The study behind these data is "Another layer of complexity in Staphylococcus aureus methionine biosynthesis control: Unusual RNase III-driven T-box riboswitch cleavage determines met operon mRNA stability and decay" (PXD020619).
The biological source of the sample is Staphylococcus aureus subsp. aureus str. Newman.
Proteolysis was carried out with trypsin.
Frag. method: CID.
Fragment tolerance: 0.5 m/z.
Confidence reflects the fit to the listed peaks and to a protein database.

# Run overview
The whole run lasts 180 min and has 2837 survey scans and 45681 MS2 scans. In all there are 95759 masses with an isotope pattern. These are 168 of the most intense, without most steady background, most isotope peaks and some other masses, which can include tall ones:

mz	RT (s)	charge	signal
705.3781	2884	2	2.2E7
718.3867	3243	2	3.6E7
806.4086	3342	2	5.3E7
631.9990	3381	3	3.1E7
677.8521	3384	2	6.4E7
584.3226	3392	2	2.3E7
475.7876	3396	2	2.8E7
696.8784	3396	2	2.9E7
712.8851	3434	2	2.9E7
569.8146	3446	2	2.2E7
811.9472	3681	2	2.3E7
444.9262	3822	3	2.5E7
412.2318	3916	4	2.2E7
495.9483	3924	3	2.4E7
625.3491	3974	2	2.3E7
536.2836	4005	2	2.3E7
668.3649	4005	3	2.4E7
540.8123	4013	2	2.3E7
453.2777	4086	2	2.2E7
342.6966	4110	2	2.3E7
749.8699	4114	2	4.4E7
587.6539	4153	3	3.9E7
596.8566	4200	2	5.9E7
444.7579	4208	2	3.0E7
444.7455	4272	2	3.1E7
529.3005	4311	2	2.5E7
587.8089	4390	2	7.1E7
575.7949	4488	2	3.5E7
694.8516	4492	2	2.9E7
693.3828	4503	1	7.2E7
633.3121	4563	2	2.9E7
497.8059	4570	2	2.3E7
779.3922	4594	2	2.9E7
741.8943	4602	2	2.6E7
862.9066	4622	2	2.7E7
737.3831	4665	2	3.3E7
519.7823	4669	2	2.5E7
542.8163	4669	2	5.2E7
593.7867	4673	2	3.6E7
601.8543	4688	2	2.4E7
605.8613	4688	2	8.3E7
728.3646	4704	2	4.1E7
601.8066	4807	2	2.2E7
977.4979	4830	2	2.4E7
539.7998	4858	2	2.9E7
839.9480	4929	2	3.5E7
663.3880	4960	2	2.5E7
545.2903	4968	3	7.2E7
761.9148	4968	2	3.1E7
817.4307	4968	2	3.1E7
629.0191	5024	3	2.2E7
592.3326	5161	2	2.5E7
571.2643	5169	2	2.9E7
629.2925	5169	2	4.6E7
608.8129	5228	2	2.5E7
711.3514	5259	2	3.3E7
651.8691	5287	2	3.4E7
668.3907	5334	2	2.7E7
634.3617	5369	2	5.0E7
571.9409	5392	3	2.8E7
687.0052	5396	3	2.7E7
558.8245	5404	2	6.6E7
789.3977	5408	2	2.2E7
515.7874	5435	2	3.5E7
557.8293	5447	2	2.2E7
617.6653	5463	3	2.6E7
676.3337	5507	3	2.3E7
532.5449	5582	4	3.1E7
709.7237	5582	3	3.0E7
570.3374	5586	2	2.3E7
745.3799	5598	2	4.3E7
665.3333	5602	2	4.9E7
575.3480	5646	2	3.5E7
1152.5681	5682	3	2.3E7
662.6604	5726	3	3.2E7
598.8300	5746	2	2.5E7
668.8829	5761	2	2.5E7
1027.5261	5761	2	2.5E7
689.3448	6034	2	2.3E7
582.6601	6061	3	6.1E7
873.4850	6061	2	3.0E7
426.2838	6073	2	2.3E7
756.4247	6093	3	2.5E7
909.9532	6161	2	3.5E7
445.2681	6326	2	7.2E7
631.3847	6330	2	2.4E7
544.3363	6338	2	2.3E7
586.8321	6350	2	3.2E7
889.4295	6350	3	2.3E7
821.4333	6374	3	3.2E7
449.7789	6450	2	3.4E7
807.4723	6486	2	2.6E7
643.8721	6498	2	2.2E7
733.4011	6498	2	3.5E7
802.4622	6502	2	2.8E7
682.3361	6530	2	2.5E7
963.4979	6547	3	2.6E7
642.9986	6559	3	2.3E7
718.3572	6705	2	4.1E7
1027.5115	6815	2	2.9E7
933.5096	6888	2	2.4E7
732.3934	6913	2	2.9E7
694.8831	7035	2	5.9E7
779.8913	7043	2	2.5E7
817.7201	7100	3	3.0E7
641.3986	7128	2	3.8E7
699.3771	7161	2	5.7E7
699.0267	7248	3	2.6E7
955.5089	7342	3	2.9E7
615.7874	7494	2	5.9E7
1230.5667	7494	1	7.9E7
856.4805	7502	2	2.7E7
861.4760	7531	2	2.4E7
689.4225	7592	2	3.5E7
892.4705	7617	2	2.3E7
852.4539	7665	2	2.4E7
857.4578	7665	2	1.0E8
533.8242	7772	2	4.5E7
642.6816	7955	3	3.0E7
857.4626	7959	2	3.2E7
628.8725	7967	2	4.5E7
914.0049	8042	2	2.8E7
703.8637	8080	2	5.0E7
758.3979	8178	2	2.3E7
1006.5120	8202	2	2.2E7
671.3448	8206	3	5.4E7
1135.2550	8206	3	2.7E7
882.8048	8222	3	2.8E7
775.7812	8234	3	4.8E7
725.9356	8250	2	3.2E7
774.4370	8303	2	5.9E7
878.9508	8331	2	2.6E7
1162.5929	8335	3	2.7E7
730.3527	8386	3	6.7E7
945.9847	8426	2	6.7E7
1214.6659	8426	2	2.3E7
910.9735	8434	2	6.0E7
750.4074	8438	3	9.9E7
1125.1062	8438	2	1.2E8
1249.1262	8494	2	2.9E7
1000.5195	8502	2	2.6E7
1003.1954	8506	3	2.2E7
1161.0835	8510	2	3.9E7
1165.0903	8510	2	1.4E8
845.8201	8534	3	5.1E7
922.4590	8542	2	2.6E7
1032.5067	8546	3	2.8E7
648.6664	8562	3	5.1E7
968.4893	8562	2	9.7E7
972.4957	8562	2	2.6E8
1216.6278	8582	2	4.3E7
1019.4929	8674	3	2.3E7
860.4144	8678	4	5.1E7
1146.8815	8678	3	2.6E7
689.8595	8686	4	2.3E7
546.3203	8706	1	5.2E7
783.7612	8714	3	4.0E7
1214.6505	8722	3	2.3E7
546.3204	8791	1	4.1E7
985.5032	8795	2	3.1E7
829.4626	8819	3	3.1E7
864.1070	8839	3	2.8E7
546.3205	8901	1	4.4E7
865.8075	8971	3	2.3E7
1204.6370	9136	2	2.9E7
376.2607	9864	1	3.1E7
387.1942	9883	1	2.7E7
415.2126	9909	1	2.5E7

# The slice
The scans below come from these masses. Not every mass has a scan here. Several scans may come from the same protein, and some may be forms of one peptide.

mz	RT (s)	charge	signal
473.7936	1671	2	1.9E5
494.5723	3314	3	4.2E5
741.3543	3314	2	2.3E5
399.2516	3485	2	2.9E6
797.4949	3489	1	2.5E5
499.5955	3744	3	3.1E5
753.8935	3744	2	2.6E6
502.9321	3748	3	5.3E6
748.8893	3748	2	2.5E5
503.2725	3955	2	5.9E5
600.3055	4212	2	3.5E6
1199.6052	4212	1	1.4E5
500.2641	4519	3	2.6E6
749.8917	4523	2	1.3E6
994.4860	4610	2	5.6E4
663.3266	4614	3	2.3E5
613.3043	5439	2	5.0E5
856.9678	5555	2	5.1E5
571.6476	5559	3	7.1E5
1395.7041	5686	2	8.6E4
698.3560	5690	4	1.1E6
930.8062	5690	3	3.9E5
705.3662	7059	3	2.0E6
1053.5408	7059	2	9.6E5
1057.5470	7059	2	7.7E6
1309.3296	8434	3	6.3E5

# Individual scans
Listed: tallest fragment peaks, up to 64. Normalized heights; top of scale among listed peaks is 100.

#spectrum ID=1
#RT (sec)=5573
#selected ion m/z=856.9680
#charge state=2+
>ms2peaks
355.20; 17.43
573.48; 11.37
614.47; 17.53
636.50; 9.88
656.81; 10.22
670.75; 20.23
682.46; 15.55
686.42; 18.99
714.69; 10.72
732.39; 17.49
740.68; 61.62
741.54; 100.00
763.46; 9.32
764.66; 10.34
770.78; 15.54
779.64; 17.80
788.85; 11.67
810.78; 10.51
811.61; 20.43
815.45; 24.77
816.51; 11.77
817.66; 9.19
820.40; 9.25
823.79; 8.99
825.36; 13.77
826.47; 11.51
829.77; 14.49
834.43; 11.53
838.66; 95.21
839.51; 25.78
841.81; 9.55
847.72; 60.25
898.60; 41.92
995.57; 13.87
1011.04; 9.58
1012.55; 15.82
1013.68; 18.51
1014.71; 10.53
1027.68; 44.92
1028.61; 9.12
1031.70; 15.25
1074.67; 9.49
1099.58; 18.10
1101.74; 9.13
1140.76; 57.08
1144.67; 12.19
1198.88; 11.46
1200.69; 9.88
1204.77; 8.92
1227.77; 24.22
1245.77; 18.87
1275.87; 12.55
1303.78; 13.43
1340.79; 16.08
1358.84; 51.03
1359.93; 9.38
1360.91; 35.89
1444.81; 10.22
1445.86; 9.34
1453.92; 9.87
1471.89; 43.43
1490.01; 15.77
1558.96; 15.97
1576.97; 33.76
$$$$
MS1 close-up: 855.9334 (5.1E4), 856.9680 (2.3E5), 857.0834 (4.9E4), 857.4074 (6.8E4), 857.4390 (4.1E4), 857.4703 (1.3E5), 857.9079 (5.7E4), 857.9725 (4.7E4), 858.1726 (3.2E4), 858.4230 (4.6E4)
Fragment assignments: 355.20: y3 +ISK[Label:13C(6)15N(2)], 682.46: y6 +LTI, 811.61: y7 +E, 898.60: y8 +S, 1027.68: y9 +E, 1140.76: y10 +L, 1303.78: y11 +Y, 1360.91: y12 +G, 1490.01: y13 +E, 1576.97: y14 +S, 573.48: b5, 686.42: b6 +L, 815.45: b7 +E, 1031.70: b9 +SE, 1144.67: b10 +L, 1245.77: b11 +T, 1358.84: b12 +I, 1471.89: b13 +I, 1558.96: b14 +S, 1227.77: b11-H2O, 1340.79: b12-H2O, 1453.92: b13-H2O, 847.72: parent-H2O++, 816.51: b7 iso1, 1028.61: y9 iso1, 1359.93: b12 iso1
Leading candidate: K[Label:13C(6)15N(2)]SEGYLESELTIISK[Label:13C(6)15N(2)] (0.99)
From: UPF0355 protein SAV0387 (SAV0387, Q99WJ2)

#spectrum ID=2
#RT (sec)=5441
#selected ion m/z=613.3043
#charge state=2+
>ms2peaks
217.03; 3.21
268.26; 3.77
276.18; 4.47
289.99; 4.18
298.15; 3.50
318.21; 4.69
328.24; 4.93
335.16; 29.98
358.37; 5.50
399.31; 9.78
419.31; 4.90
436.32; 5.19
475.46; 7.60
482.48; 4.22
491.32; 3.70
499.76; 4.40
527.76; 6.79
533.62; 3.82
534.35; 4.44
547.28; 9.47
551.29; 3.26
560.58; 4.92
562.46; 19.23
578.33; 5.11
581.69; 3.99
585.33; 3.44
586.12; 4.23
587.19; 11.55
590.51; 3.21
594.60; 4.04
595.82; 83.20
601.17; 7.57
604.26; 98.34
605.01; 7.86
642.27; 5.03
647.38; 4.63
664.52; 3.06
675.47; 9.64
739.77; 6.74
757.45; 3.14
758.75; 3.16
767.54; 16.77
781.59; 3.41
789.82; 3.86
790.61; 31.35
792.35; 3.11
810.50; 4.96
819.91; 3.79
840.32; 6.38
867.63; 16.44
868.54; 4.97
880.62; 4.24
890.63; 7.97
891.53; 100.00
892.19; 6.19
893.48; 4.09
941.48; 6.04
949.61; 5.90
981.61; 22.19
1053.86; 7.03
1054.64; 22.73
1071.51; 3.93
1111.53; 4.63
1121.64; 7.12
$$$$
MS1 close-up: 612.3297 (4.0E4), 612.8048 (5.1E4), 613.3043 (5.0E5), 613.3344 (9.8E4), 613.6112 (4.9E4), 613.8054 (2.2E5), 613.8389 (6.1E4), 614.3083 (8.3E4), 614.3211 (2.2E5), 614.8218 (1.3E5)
Fragment assignments: 268.26: y2 +LK[Label:13C(6)15N(2)], 399.31: y3 +M, 562.46: y4 +Y, 675.47: y5 +I, 790.61: y6 +D, 891.53: y7 +T, 1054.64: y8 +Y, 1111.53: y9 +G, 335.16: b3 +NGY, 436.32: b4 +T, 551.29: b5 +D, 1071.51: b9, 547.28: y9-H2O++, 318.21: b3-NH3, 419.31: b4-NH3, 534.35: b5-NH3, 647.38: b6-NH3, 941.48: b8-NH3, 604.26: parent-H2O++
Leading candidate: NGYTDIYMLK[Label:13C(6)15N(2)] (0.99)
From: Uncharacterized protein (NWMN_1438, A0A0H3K8R8)

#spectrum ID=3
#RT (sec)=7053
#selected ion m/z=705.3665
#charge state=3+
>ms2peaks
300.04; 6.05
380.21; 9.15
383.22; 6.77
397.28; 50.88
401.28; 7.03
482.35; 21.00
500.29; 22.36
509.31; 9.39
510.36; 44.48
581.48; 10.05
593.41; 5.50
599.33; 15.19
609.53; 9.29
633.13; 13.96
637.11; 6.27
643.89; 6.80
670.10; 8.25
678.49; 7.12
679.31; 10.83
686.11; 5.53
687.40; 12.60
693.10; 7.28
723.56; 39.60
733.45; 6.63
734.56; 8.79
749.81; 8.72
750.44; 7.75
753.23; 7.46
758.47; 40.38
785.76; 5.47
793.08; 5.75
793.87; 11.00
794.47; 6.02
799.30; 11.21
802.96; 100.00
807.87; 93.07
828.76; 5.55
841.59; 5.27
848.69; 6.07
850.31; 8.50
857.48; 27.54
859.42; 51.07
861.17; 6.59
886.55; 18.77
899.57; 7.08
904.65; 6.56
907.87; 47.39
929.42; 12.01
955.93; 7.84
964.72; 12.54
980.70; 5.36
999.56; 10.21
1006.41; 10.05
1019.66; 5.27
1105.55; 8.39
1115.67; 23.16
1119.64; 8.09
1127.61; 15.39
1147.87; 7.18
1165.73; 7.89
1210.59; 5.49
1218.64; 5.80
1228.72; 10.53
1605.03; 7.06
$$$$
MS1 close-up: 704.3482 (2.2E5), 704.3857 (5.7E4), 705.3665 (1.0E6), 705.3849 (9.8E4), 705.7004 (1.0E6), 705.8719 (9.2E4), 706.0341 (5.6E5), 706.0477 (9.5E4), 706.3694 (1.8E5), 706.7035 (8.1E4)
Fragment assignments: 397.28: y3 +NQK[Label:13C(6)15N(2)], 510.36: y4 +I, 609.53: y5 +V, 723.56: y6 +N, 886.55: y7 +Y, 999.56: y8 +L, 593.41: y10++ +GE, 643.89: y11++ +T, 758.47: y13++ +ND, 807.87: y14++ +V, 857.48: y15++ +V, 907.87: y16++ +T, 964.72: y17++ +I, 401.28: b4, 500.29: b5 +V, 599.33: b6 +V, 929.42: b9 +NDT, 1115.67: b11 +GE, 1228.72: b12 +L, 1605.03: b15 +YNV, 802.96: b15++, 859.42: b16++ +I, 980.70: b18++ +NQ, 380.21: y3-NH3, 848.69: y15-H2O++, 383.22: b4-H2O, 482.35: b5-H2O, 581.48: b6-H2O, 1210.59: b12-H2O, 687.40: b13-H2O++, 793.87: b15-H2O++, 749.81: y13-H2O++ or y13-NH3++, 799.30: y14-H2O++ or y14-NH3++
Leading candidate: ADITVVNDTGELYNVINQK[Label:13C(6)15N(2)] (0.99)
From: UPF0355 protein SAV0387 (SAV0387, Q99WJ2)

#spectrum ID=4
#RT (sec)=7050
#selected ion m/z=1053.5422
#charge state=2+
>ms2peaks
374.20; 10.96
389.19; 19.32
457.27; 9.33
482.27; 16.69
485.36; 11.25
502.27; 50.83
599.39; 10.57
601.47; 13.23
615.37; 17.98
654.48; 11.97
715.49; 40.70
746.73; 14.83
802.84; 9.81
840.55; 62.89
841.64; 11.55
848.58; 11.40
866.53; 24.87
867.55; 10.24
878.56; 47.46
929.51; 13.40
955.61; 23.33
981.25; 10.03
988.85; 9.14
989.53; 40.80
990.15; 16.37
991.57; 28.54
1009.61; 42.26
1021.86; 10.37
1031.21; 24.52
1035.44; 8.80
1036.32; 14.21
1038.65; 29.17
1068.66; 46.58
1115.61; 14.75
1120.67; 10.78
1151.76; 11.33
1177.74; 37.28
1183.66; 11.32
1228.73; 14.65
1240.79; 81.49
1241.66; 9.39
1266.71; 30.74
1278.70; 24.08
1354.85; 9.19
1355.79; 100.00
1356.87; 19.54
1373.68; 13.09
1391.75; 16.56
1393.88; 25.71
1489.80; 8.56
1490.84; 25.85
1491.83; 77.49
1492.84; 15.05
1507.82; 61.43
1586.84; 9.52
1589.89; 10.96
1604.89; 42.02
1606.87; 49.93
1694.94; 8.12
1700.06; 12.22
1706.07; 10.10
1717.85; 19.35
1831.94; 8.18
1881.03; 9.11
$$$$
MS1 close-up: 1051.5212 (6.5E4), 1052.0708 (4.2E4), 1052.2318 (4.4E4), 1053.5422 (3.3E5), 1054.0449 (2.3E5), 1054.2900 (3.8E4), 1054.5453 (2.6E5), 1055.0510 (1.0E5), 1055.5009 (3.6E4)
Against scan 3, this peptide measures about 8.01 Da lighter. Shared peaks include that scan's b6, b9, b11, b12 and b15. Shifted by that mass: scan 3's y3 to 389.19, y4 to 502.27, y5 to 601.47, y6 to 715.49, y7 to 878.56.
Fragment assignments: 389.19: y3 +NQK, 502.27: y4 +I, 601.47: y5 +V, 715.49: y6 +N, 878.56: y7 +Y, 991.57: y8 +L, 1120.67: y9 +E, 1177.74: y10 +G, 1278.70: y11 +T, 1393.88: y12 +D, 1507.82: y13 +N, 1606.87: y14 +V, 1706.07: y15 +V, 599.39: b6, 929.51: b9 +NDT, 1115.61: b11 +GE, 1228.73: b12 +L, 1391.75: b13 +Y, 1604.89: b15 +NV, 1717.85: b16 +I, 1831.94: b17 +N, 485.36: y4-NH3, 1489.80: y13-H2O, 1490.84: y13-NH3, 1589.89: y14-NH3, 482.27: b5-H2O, 1373.68: b13-H2O, 1586.84: b15-H2O
Leading candidate: ADITVVNDTGELYNVINQK (0.99)
From: UPF0355 protein SAV0387 (SAV0387, Q99WJ2)

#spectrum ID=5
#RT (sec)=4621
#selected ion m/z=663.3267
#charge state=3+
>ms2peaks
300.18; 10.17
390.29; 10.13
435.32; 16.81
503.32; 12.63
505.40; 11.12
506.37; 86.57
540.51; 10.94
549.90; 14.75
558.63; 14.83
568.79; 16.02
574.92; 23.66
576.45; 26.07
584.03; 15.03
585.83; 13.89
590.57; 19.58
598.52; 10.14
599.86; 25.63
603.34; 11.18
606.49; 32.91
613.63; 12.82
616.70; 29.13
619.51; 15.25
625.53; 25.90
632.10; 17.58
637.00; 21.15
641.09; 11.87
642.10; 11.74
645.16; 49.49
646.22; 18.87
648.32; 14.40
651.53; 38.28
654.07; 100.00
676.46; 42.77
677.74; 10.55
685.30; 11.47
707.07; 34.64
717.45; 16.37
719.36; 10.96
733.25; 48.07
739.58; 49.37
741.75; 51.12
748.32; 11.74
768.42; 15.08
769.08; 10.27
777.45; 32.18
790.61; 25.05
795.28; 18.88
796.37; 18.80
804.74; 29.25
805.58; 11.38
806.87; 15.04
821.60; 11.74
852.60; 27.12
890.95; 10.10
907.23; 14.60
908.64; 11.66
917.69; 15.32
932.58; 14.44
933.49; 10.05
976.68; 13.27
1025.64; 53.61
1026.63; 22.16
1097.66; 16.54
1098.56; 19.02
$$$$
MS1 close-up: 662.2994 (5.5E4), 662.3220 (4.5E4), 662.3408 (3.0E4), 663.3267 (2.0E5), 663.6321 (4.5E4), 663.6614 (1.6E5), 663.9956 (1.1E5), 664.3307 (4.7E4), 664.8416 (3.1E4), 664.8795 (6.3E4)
Fragment assignments: 435.32: y3 +SYR[Label:13C(6)15N(4)], 506.37: y4 +A, 619.51: y5 +I, 676.46: y6 +G, 790.61: y7 +N, 976.68: y9 +DA, 568.79: y10++ +C[Carbamidomethyl], 625.53: y11++ +L, 707.07: y12++ +Y, 576.45: b5, 739.58: b6 +Y, 852.60: b7 +L, 599.86: b10++ +C[Carbamidomethyl]DA, 741.75: b13++ +NGI, 777.45: b14++ +A
Leading candidate: K[Label:13C(6)15N(2)]DQPVYLC[Carbamidomethyl]DANGIASYR[Label:13C(6)15N(4)] (0.99)
From: Uncharacterized protein (NWMN_1438, A0A0H3K8R8)

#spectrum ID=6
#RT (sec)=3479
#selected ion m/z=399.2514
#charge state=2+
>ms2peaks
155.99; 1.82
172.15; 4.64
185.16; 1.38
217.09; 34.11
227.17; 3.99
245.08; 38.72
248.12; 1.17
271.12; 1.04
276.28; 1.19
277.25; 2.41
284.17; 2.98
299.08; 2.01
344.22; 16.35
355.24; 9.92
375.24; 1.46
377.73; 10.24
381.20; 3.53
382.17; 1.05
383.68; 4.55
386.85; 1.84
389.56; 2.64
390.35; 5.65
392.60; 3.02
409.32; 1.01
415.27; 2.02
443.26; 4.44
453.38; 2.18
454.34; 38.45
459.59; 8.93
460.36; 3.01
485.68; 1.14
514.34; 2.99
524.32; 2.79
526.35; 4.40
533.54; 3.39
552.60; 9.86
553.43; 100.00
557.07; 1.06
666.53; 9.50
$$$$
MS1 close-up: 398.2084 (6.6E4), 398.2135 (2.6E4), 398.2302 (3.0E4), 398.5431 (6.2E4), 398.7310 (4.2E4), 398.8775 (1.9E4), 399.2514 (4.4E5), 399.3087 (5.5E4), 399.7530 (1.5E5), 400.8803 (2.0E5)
Fragment assignments: 185.16: y1 +R[Label:13C(6)15N(4)], 284.17: y2 +V, 355.24: y3 +A, 454.34: y4 +V, 553.43: y5 +V, 277.25: y5++, 666.53: y6 +L, 245.08: b2 +ML, 344.22: b3 +V, 443.26: b4 +V, 514.34: b5 +A, 227.17: b2-H2O, 217.09: a2, 415.27: a4, 390.35: parent-H2O++
Leading candidate: MLVVAVR[Label:13C(6)15N(4)] (0.99)
From: UPF0355 protein SAV0387 (SAV0387, Q99WJ2)

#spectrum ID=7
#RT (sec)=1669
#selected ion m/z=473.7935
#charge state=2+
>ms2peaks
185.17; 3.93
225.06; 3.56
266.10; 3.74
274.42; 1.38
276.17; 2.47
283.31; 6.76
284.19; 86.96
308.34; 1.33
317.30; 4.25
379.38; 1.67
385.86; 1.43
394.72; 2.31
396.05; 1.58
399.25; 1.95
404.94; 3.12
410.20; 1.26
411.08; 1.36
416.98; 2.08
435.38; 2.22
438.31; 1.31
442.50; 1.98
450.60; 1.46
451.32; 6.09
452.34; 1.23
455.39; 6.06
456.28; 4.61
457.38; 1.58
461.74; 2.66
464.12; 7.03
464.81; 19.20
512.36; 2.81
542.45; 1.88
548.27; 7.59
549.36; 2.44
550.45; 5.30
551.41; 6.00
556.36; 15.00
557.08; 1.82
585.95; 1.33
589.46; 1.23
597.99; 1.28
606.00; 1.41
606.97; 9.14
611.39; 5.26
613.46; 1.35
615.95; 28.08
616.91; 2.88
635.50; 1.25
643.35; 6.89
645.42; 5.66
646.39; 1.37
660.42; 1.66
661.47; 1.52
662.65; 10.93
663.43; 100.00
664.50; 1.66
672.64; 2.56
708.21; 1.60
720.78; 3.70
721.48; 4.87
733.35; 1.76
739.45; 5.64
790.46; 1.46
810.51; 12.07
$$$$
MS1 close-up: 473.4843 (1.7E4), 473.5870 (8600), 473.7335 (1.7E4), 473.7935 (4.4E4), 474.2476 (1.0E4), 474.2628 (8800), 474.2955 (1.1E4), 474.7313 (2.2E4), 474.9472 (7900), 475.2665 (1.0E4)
Fragment assignments: 185.17: y1 +R[Label:13C(6)15N(4)], 284.19: y2 +V, 512.36: y4 +ID, 611.39: y5 +V, 739.45: y6 +Q, 810.51: y7 +A, 435.38: b4, 548.27: b5 +I, 663.43: b6 +D, 721.48: y6-H2O, 645.42: b6-H2O, 464.81: parent-H2O++, 549.36: b5 iso1, 664.50: b6 iso1
Leading candidate: K[Label:13C(6)15N(2)]AQVIDVR[Label:13C(6)15N(4)] (0.99)
From: Uncharacterized protein (NWMN_1438, A0A0H3K8R8)

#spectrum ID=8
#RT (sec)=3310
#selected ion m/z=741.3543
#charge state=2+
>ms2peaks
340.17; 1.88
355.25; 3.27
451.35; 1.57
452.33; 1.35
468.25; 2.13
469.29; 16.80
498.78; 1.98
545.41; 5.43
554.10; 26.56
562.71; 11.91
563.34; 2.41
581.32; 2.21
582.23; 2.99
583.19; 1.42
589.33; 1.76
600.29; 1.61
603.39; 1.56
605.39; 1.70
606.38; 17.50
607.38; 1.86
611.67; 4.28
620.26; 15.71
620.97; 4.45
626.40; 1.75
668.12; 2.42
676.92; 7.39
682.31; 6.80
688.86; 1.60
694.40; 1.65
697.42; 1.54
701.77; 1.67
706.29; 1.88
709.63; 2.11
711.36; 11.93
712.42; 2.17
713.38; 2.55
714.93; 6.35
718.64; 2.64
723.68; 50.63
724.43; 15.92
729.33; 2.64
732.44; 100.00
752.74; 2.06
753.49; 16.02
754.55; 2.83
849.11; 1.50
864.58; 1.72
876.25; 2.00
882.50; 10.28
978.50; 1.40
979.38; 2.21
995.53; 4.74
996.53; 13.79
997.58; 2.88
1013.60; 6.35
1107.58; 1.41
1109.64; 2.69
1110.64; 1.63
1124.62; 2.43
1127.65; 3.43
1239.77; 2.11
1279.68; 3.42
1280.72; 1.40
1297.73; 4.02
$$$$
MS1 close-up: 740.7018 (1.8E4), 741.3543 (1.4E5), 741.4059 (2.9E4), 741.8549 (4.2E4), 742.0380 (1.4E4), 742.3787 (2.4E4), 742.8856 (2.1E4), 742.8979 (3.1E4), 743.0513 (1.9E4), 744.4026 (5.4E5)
Fragment assignments: 355.25: y3 +GIR[Label:13C(6)15N(4)], 606.38: y5 +HN, 753.49: y6 +F, 882.50: y7 +E, 996.53: y8 +N, 1124.62: y9 +Q, 562.71: y9++, 1239.77: y10 +D, 620.26: y10++, 676.92: y11++ +L, 729.33: b6, 1013.60: b8 +FH, 1127.65: b9 +N, 1297.73: b11 +GI, 554.10: y9-H2O++, 468.25: b4-H2O, 582.23: b5-H2O, 711.36: b6-H2O, 995.53: b8-H2O, 1109.64: b9-H2O, 1279.68: b11-H2O, 469.29: y4 or b4-NH3, 732.44: parent-H2O++, 607.38: y5 iso1, 754.55: y6 iso1, 997.58: y8 iso1, 1110.64: b9-H2O iso1, 1280.72: b11-H2O iso1
Leading candidate: ELDQNEFHNGIR[Label:13C(6)15N(4)] (0.99)
From: Uncharacterized protein (NWMN_1438, A0A0H3K8R8)

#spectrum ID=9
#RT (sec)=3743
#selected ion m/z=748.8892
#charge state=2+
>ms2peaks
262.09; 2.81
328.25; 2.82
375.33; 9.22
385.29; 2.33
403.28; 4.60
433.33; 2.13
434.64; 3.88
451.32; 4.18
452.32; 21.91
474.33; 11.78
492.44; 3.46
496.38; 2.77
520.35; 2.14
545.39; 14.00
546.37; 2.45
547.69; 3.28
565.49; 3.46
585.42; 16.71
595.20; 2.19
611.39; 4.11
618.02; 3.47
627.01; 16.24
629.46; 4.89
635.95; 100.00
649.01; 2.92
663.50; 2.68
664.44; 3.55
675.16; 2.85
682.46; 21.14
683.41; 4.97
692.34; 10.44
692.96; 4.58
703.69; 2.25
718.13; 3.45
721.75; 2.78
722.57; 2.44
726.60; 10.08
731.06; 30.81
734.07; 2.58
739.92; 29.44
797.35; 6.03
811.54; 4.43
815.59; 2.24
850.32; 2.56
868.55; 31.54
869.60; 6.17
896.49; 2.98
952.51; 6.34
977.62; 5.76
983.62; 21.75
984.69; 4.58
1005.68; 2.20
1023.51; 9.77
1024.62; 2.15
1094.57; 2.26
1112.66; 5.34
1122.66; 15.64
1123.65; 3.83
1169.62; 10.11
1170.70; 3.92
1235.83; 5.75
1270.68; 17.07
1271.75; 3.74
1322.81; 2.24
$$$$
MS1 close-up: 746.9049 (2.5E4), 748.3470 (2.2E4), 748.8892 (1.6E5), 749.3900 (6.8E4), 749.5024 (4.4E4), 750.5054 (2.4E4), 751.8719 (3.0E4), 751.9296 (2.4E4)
Fragment assignments: 262.09: y2 +SR, 375.33: y3 +L, 474.33: y4 +V, 545.39: y5 +A, 682.46: y6 +H, 811.54: y7 +E, 868.55: y8 +G, 983.62: y9 +D, 492.44: y9++, 1112.66: y10 +E, 1169.62: y11 +G, 585.42: y11++, 1270.68: y12 +T, 635.95: y12++, 692.34: y13++ +L, 328.25: b3 +LLT, 385.29: b4 +G, 629.46: b6 +ED, 815.59: b8 +GE, 952.51: b9 +H, 1023.51: b10 +A, 1122.66: b11 +V, 1235.83: b12 +L, 1322.81: b13 +S, 664.44: y6-H2O, 627.01: y12-H2O++, 496.38: b5-H2O, 611.39: b6-H2O, 797.35: b8-H2O, 1005.68: b10-H2O, 739.92: parent-H2O++, 546.37: y5 iso1, 683.41: y6 iso1, 869.60: y8 iso1, 984.69: y9 iso1, 1024.62: b10 iso1, 1123.65: b11 iso1, 1170.70: y11 iso1, 1271.75: y12 iso1
Leading candidate: LLTGEDGEHAVLSR (0.99)
From: UPF0355 protein SAV0387 (SAV0387, Q99WJ2)

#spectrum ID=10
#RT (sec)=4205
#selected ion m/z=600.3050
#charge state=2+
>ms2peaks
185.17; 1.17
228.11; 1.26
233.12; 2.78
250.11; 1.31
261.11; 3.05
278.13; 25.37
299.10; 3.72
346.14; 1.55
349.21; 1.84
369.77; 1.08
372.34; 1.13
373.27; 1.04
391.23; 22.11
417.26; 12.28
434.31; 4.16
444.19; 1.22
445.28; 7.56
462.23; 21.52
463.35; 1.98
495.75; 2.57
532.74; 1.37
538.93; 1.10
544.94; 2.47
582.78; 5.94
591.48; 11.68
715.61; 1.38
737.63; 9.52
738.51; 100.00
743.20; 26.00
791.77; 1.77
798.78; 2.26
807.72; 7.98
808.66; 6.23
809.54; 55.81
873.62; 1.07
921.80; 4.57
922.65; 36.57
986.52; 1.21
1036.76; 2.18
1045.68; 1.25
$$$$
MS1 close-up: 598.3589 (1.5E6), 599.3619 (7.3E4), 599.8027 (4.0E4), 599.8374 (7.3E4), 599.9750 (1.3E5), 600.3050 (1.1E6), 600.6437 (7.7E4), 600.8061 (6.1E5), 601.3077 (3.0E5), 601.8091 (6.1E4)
Fragment assignments: 738.51: y6, 809.54: y7 +A, 922.65: y8 +L, 1036.76: y9 +N, 278.13: b2 +YN, 391.23: b3 +L, 462.23: b4 +A, 261.11: b2-NH3, 445.28: b4-NH3, 434.31: a4, 591.48: parent-H2O++, 463.35: b4 iso1
Leading candidate: YNLAPDELEK[Label:13C(6)15N(2)] (0.99)
From: UPF0355 protein SAV0387 (SAV0387, Q99WJ2)

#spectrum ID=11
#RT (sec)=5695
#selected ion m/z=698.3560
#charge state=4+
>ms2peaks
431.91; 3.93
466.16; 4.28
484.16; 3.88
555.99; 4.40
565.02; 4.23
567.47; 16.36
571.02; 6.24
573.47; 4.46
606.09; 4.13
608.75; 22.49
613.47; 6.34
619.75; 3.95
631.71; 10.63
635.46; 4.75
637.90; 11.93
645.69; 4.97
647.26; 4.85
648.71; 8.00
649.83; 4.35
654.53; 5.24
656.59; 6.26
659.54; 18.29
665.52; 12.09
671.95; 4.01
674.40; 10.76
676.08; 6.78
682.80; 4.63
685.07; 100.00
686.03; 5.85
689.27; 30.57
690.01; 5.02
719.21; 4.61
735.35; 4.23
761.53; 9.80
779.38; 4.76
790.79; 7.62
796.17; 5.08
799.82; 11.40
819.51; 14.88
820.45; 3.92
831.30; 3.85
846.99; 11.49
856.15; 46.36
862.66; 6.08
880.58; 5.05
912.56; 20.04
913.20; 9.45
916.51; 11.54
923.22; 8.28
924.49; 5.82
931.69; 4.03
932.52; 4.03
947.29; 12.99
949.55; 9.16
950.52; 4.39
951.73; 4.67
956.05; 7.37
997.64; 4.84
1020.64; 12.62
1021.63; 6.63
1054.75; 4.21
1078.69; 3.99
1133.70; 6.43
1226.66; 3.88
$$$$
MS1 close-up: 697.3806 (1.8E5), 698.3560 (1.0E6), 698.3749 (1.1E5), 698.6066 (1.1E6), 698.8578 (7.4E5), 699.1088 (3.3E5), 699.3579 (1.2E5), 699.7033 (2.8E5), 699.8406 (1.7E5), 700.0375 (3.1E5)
Fragment assignments: 779.38: y7, 931.69: y17++, 799.82: b14++, 856.15: b15++ +L, 608.75: b16+++ +I, 956.05: b17++ +S, 637.90: b17+++, 1078.69: b20++ +TSG, 674.40: y6-H2O, 949.55: y9-H2O, 846.99: b15-H2O++, 947.29: b17-H2O++, 912.56: b16++ or b8-NH3, 950.52: y9-H2O iso1
Leading candidate: SK[Label:13C(6)15N(2)]LHLNDLHDSEISLISTSGTFSDR[Label:13C(6)15N(4)] (0.99)
From: UPF0355 protein SAV0387 (SAV0387, Q99WJ2)

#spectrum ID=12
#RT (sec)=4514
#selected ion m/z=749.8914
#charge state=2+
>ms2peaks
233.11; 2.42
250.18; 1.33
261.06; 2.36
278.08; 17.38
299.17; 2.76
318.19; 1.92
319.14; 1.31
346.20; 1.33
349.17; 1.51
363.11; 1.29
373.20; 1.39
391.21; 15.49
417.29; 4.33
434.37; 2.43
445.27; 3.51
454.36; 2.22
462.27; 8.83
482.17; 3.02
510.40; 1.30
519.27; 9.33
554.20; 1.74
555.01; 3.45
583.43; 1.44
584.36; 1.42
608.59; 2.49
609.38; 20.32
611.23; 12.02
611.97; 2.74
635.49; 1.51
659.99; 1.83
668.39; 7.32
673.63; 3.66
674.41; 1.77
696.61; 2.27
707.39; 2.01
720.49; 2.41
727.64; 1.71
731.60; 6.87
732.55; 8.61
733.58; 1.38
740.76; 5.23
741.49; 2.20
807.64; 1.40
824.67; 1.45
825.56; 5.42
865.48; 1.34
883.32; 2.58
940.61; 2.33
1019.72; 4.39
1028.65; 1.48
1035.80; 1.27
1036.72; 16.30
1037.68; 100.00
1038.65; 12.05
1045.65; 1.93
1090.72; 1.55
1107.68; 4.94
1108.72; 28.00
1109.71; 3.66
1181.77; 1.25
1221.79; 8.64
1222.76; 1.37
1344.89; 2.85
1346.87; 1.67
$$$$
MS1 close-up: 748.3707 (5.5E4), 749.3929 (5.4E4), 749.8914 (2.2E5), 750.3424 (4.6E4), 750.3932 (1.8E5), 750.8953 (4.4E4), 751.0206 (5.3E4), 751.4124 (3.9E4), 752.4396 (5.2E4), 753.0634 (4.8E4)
Against scan 10, this peptide measures about 299.17 Da heavier. The peaks in common include scan 10's b2, b3 and b4. Moved by the same mass: scan 10's y6 to 1037.68 (y8 here), y7 to 1108.72 (y9 here), y8 to 1221.79 (y10 here).
Fragment assignments: 454.36: y3 +K[Label:13C(6)15N(2)]YK[Label:13C(6)15N(2)], 583.43: y4 +E, 696.61: y5 +L, 825.56: y6 +E, 940.61: y7 +D, 1037.68: y8 +P, 519.27: y8++, 1108.72: y9 +A, 555.01: y9++, 1221.79: y10 +L, 611.23: y10++, 668.39: y11++ +N, 278.08: b2 +YN, 391.21: b3 +L, 462.27: b4 +A, 1344.89: b11, 1019.72: y8-H2O, 261.06: b2-NH3, 445.27: b4-NH3, 434.37: a4, 1038.65: y8 iso1, 1109.71: y9 iso1, 1222.76: y10 iso1
Leading candidate: YNLAPDELEK[Label:13C(6)15N(2)]YK[Label:13C(6)15N(2)] (0.99)
From: UPF0355 protein SAV0387 (SAV0387, Q99WJ2)

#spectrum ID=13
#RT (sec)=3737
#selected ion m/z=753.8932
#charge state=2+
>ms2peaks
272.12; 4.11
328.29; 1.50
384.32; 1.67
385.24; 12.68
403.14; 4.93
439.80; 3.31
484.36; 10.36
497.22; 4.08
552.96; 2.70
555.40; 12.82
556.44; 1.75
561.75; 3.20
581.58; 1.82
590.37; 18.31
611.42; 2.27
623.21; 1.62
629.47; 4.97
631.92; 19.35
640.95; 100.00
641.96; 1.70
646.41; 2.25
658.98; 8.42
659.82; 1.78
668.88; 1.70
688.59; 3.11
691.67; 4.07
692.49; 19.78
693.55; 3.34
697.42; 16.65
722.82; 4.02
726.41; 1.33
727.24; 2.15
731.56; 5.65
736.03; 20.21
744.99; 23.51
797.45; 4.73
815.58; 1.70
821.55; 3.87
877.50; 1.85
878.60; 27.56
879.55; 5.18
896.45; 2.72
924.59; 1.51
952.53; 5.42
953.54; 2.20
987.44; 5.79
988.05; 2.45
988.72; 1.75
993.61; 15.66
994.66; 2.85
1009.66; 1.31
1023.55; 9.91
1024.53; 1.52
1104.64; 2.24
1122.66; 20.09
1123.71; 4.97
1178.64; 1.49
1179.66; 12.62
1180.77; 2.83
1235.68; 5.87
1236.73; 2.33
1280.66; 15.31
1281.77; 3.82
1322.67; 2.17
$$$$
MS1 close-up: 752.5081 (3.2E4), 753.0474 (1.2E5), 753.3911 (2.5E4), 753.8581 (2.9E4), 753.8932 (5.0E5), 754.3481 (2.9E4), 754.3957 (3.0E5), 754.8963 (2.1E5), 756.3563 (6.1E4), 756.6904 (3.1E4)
Compared with scan 9, the neutral mass is about 10.01 Da heavier. Shared peaks include scan 9's b3, b6, b9, b10, b12 and b13. Shifted by that mass: scan 9's y2 to 272.12, y4 to 484.36, y5 to 555.40, y6 to 692.49, y7 to 821.55.
Fragment assignments: 272.12: y2 +SR[Label:13C(6)15N(4)], 484.36: y4 +VL, 555.40: y5 +A, 692.49: y6 +H, 821.55: y7 +E, 878.60: y8 +G, 439.80: y8++, 993.61: y9 +D, 1179.66: y11 +GE, 590.37: y11++, 1280.66: y12 +T, 640.95: y12++, 697.42: y13++ +L, 328.29: b3 +LLT, 629.47: b6 +GED, 952.53: b9 +GEH, 1023.55: b10 +A, 1235.68: b12 +VL, 1322.67: b13 +S, 631.92: y12-H2O++, 611.42: b6-H2O, 797.45: b8-H2O, 385.24: y3 or b4, 1122.66: y10 or b11, 744.99: parent-H2O++, 556.44: y5 iso1, 693.55: y6 iso1, 879.55: y8 iso1, 953.54: b9 iso1, 994.66: y9 iso1, 1024.53: b10 iso1, 1180.77: y11 iso1, 1236.73: b12 iso1, 1281.77: y12 iso1
Leading candidate: LLTGEDGEHAVLSR[Label:13C(6)15N(4)] (0.99)
From: UPF0355 protein SAV0387 (SAV0387, Q99WJ2)

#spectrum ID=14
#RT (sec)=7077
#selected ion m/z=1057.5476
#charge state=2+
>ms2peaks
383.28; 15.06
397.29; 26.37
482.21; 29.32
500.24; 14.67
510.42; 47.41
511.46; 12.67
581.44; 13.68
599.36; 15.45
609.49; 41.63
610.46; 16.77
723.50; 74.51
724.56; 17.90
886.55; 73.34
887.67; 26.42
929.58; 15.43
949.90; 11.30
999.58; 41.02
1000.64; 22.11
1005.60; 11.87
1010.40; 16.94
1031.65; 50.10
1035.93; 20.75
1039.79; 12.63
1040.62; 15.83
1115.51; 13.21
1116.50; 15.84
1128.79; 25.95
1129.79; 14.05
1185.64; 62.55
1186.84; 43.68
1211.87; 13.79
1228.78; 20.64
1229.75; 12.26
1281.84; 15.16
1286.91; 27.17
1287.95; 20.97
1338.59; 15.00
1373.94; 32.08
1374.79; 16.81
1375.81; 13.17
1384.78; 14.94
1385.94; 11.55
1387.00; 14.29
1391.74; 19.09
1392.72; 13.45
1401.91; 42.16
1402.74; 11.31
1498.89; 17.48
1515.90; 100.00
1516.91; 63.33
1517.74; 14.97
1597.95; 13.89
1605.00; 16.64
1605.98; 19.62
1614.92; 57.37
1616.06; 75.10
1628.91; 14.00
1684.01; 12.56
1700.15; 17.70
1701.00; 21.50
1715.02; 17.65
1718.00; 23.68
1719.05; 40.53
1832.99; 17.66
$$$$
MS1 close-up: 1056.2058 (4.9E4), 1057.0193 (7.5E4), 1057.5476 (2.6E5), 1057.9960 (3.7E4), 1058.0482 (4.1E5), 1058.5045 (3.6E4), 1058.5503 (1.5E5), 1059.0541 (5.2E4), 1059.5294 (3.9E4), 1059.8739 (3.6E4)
Same neutral mass as scan 3, at another charge and at about the same time. The peaks in common include that scan's b12, b15, y3, y4, y5, y6, y7 and y8.
Fragment assignments: 397.29: y3 +NQK[Label:13C(6)15N(2)], 510.42: y4 +I, 609.49: y5 +V, 723.50: y6 +N, 886.55: y7 +Y, 999.58: y8 +L, 1128.79: y9 +E, 1185.64: y10 +G, 1286.91: y11 +T, 1401.91: y12 +D, 1515.90: y13 +N, 1614.92: y14 +V, 500.24: b5, 599.36: b6 +V, 929.58: b9 +NDT, 1115.51: b11 +GE, 1228.78: b12 +L, 1391.74: b13 +Y, 1605.00: b15 +NV, 1718.00: b16 +I, 1384.78: y12-NH3, 1498.89: y13-NH3, 1597.95: y14-NH3, 383.28: b4-H2O, 581.44: b6-H2O, 1701.00: b16-NH3, 511.46: y4 iso1, 610.46: y5 iso1, 724.56: y6 iso1, 887.67: y7 iso1, 1000.64: y8 iso1, 1129.79: y9 iso1, 1229.75: b12 iso1, 1287.95: y11 iso1, 1385.94: y12-NH3 iso1, 1392.72: b13 iso1, 1402.74: y12 iso1, 1516.91: y13 iso1, 1605.98: b15 iso1
Leading candidate: ADITVVNDTGELYNVINQK[Label:13C(6)15N(2)] (0.99)
From: UPF0355 protein SAV0387 (SAV0387, Q99WJ2)

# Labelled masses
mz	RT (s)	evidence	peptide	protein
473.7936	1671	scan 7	K[Label:13C(6)15N(2)]AQVIDVR[Label:13C(6)15N(4)]	Uncharacterized protein (A0A0H3K8R8)
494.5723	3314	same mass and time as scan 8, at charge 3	ELDQNEFHNGIR[Label:13C(6)15N(4)]	Uncharacterized protein (A0A0H3K8R8)
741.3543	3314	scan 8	ELDQNEFHNGIR[Label:13C(6)15N(4)]	Uncharacterized protein (A0A0H3K8R8)
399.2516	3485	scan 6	MLVVAVR[Label:13C(6)15N(4)]	SAV0387
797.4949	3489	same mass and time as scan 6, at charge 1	MLVVAVR[Label:13C(6)15N(4)]	SAV0387
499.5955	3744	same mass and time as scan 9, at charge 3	LLTGEDGEHAVLSR	SAV0387
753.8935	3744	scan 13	LLTGEDGEHAVLSR[Label:13C(6)15N(4)]	SAV0387
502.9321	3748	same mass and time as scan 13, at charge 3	LLTGEDGEHAVLSR[Label:13C(6)15N(4)]	SAV0387
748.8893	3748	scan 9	LLTGEDGEHAVLSR	SAV0387
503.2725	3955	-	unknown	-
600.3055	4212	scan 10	YNLAPDELEK[Label:13C(6)15N(2)]	SAV0387
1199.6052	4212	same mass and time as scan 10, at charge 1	YNLAPDELEK[Label:13C(6)15N(2)]	SAV0387
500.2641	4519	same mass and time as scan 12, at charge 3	YNLAPDELEK[Label:13C(6)15N(2)]YK[Label:13C(6)15N(2)]	SAV0387
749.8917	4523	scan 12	YNLAPDELEK[Label:13C(6)15N(2)]YK[Label:13C(6)15N(2)]	SAV0387
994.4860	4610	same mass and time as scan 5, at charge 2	K[Label:13C(6)15N(2)]DQPVYLC[Carbamidomethyl]DANGIASYR[Label:13C(6)15N(4)]	Uncharacterized protein (A0A0H3K8R8)
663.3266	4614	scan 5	K[Label:13C(6)15N(2)]DQPVYLC[Carbamidomethyl]DANGIASYR[Label:13C(6)15N(4)]	Uncharacterized protein (A0A0H3K8R8)
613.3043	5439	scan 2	NGYTDIYMLK[Label:13C(6)15N(2)]	Uncharacterized protein (A0A0H3K8R8)
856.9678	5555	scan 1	K[Label:13C(6)15N(2)]SEGYLESELTIISK[Label:13C(6)15N(2)]	SAV0387
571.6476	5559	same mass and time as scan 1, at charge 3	K[Label:13C(6)15N(2)]SEGYLESELTIISK[Label:13C(6)15N(2)]	SAV0387
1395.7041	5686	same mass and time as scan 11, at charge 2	SK[Label:13C(6)15N(2)]LHLNDLHDSEISLISTSGTFSDR[Label:13C(6)15N(4)]	SAV0387
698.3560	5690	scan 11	SK[Label:13C(6)15N(2)]LHLNDLHDSEISLISTSGTFSDR[Label:13C(6)15N(4)]	SAV0387
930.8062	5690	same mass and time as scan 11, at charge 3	SK[Label:13C(6)15N(2)]LHLNDLHDSEISLISTSGTFSDR[Label:13C(6)15N(4)]	SAV0387
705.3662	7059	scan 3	ADITVVNDTGELYNVINQK[Label:13C(6)15N(2)]	SAV0387
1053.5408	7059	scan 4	ADITVVNDTGELYNVINQK	SAV0387
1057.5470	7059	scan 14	ADITVVNDTGELYNVINQK[Label:13C(6)15N(2)]	SAV0387
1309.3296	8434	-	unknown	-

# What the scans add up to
- Scans 1, 3, 4, 6, 9, 10, 11, 12, 13 and 14: 7 peptides of UPF0355 protein SAV0387 (SAV0387, Q99WJ2). These scans cover residues 2-60, 64-89 and 97-103 of its 135 residues.
- Scans 2, 5, 7 and 8: 4 peptides of Uncharacterized protein (NWMN_1438, A0A0H3K8R8). These scans cover residues 32-51, 81-97 and 105-114 of its 128 residues.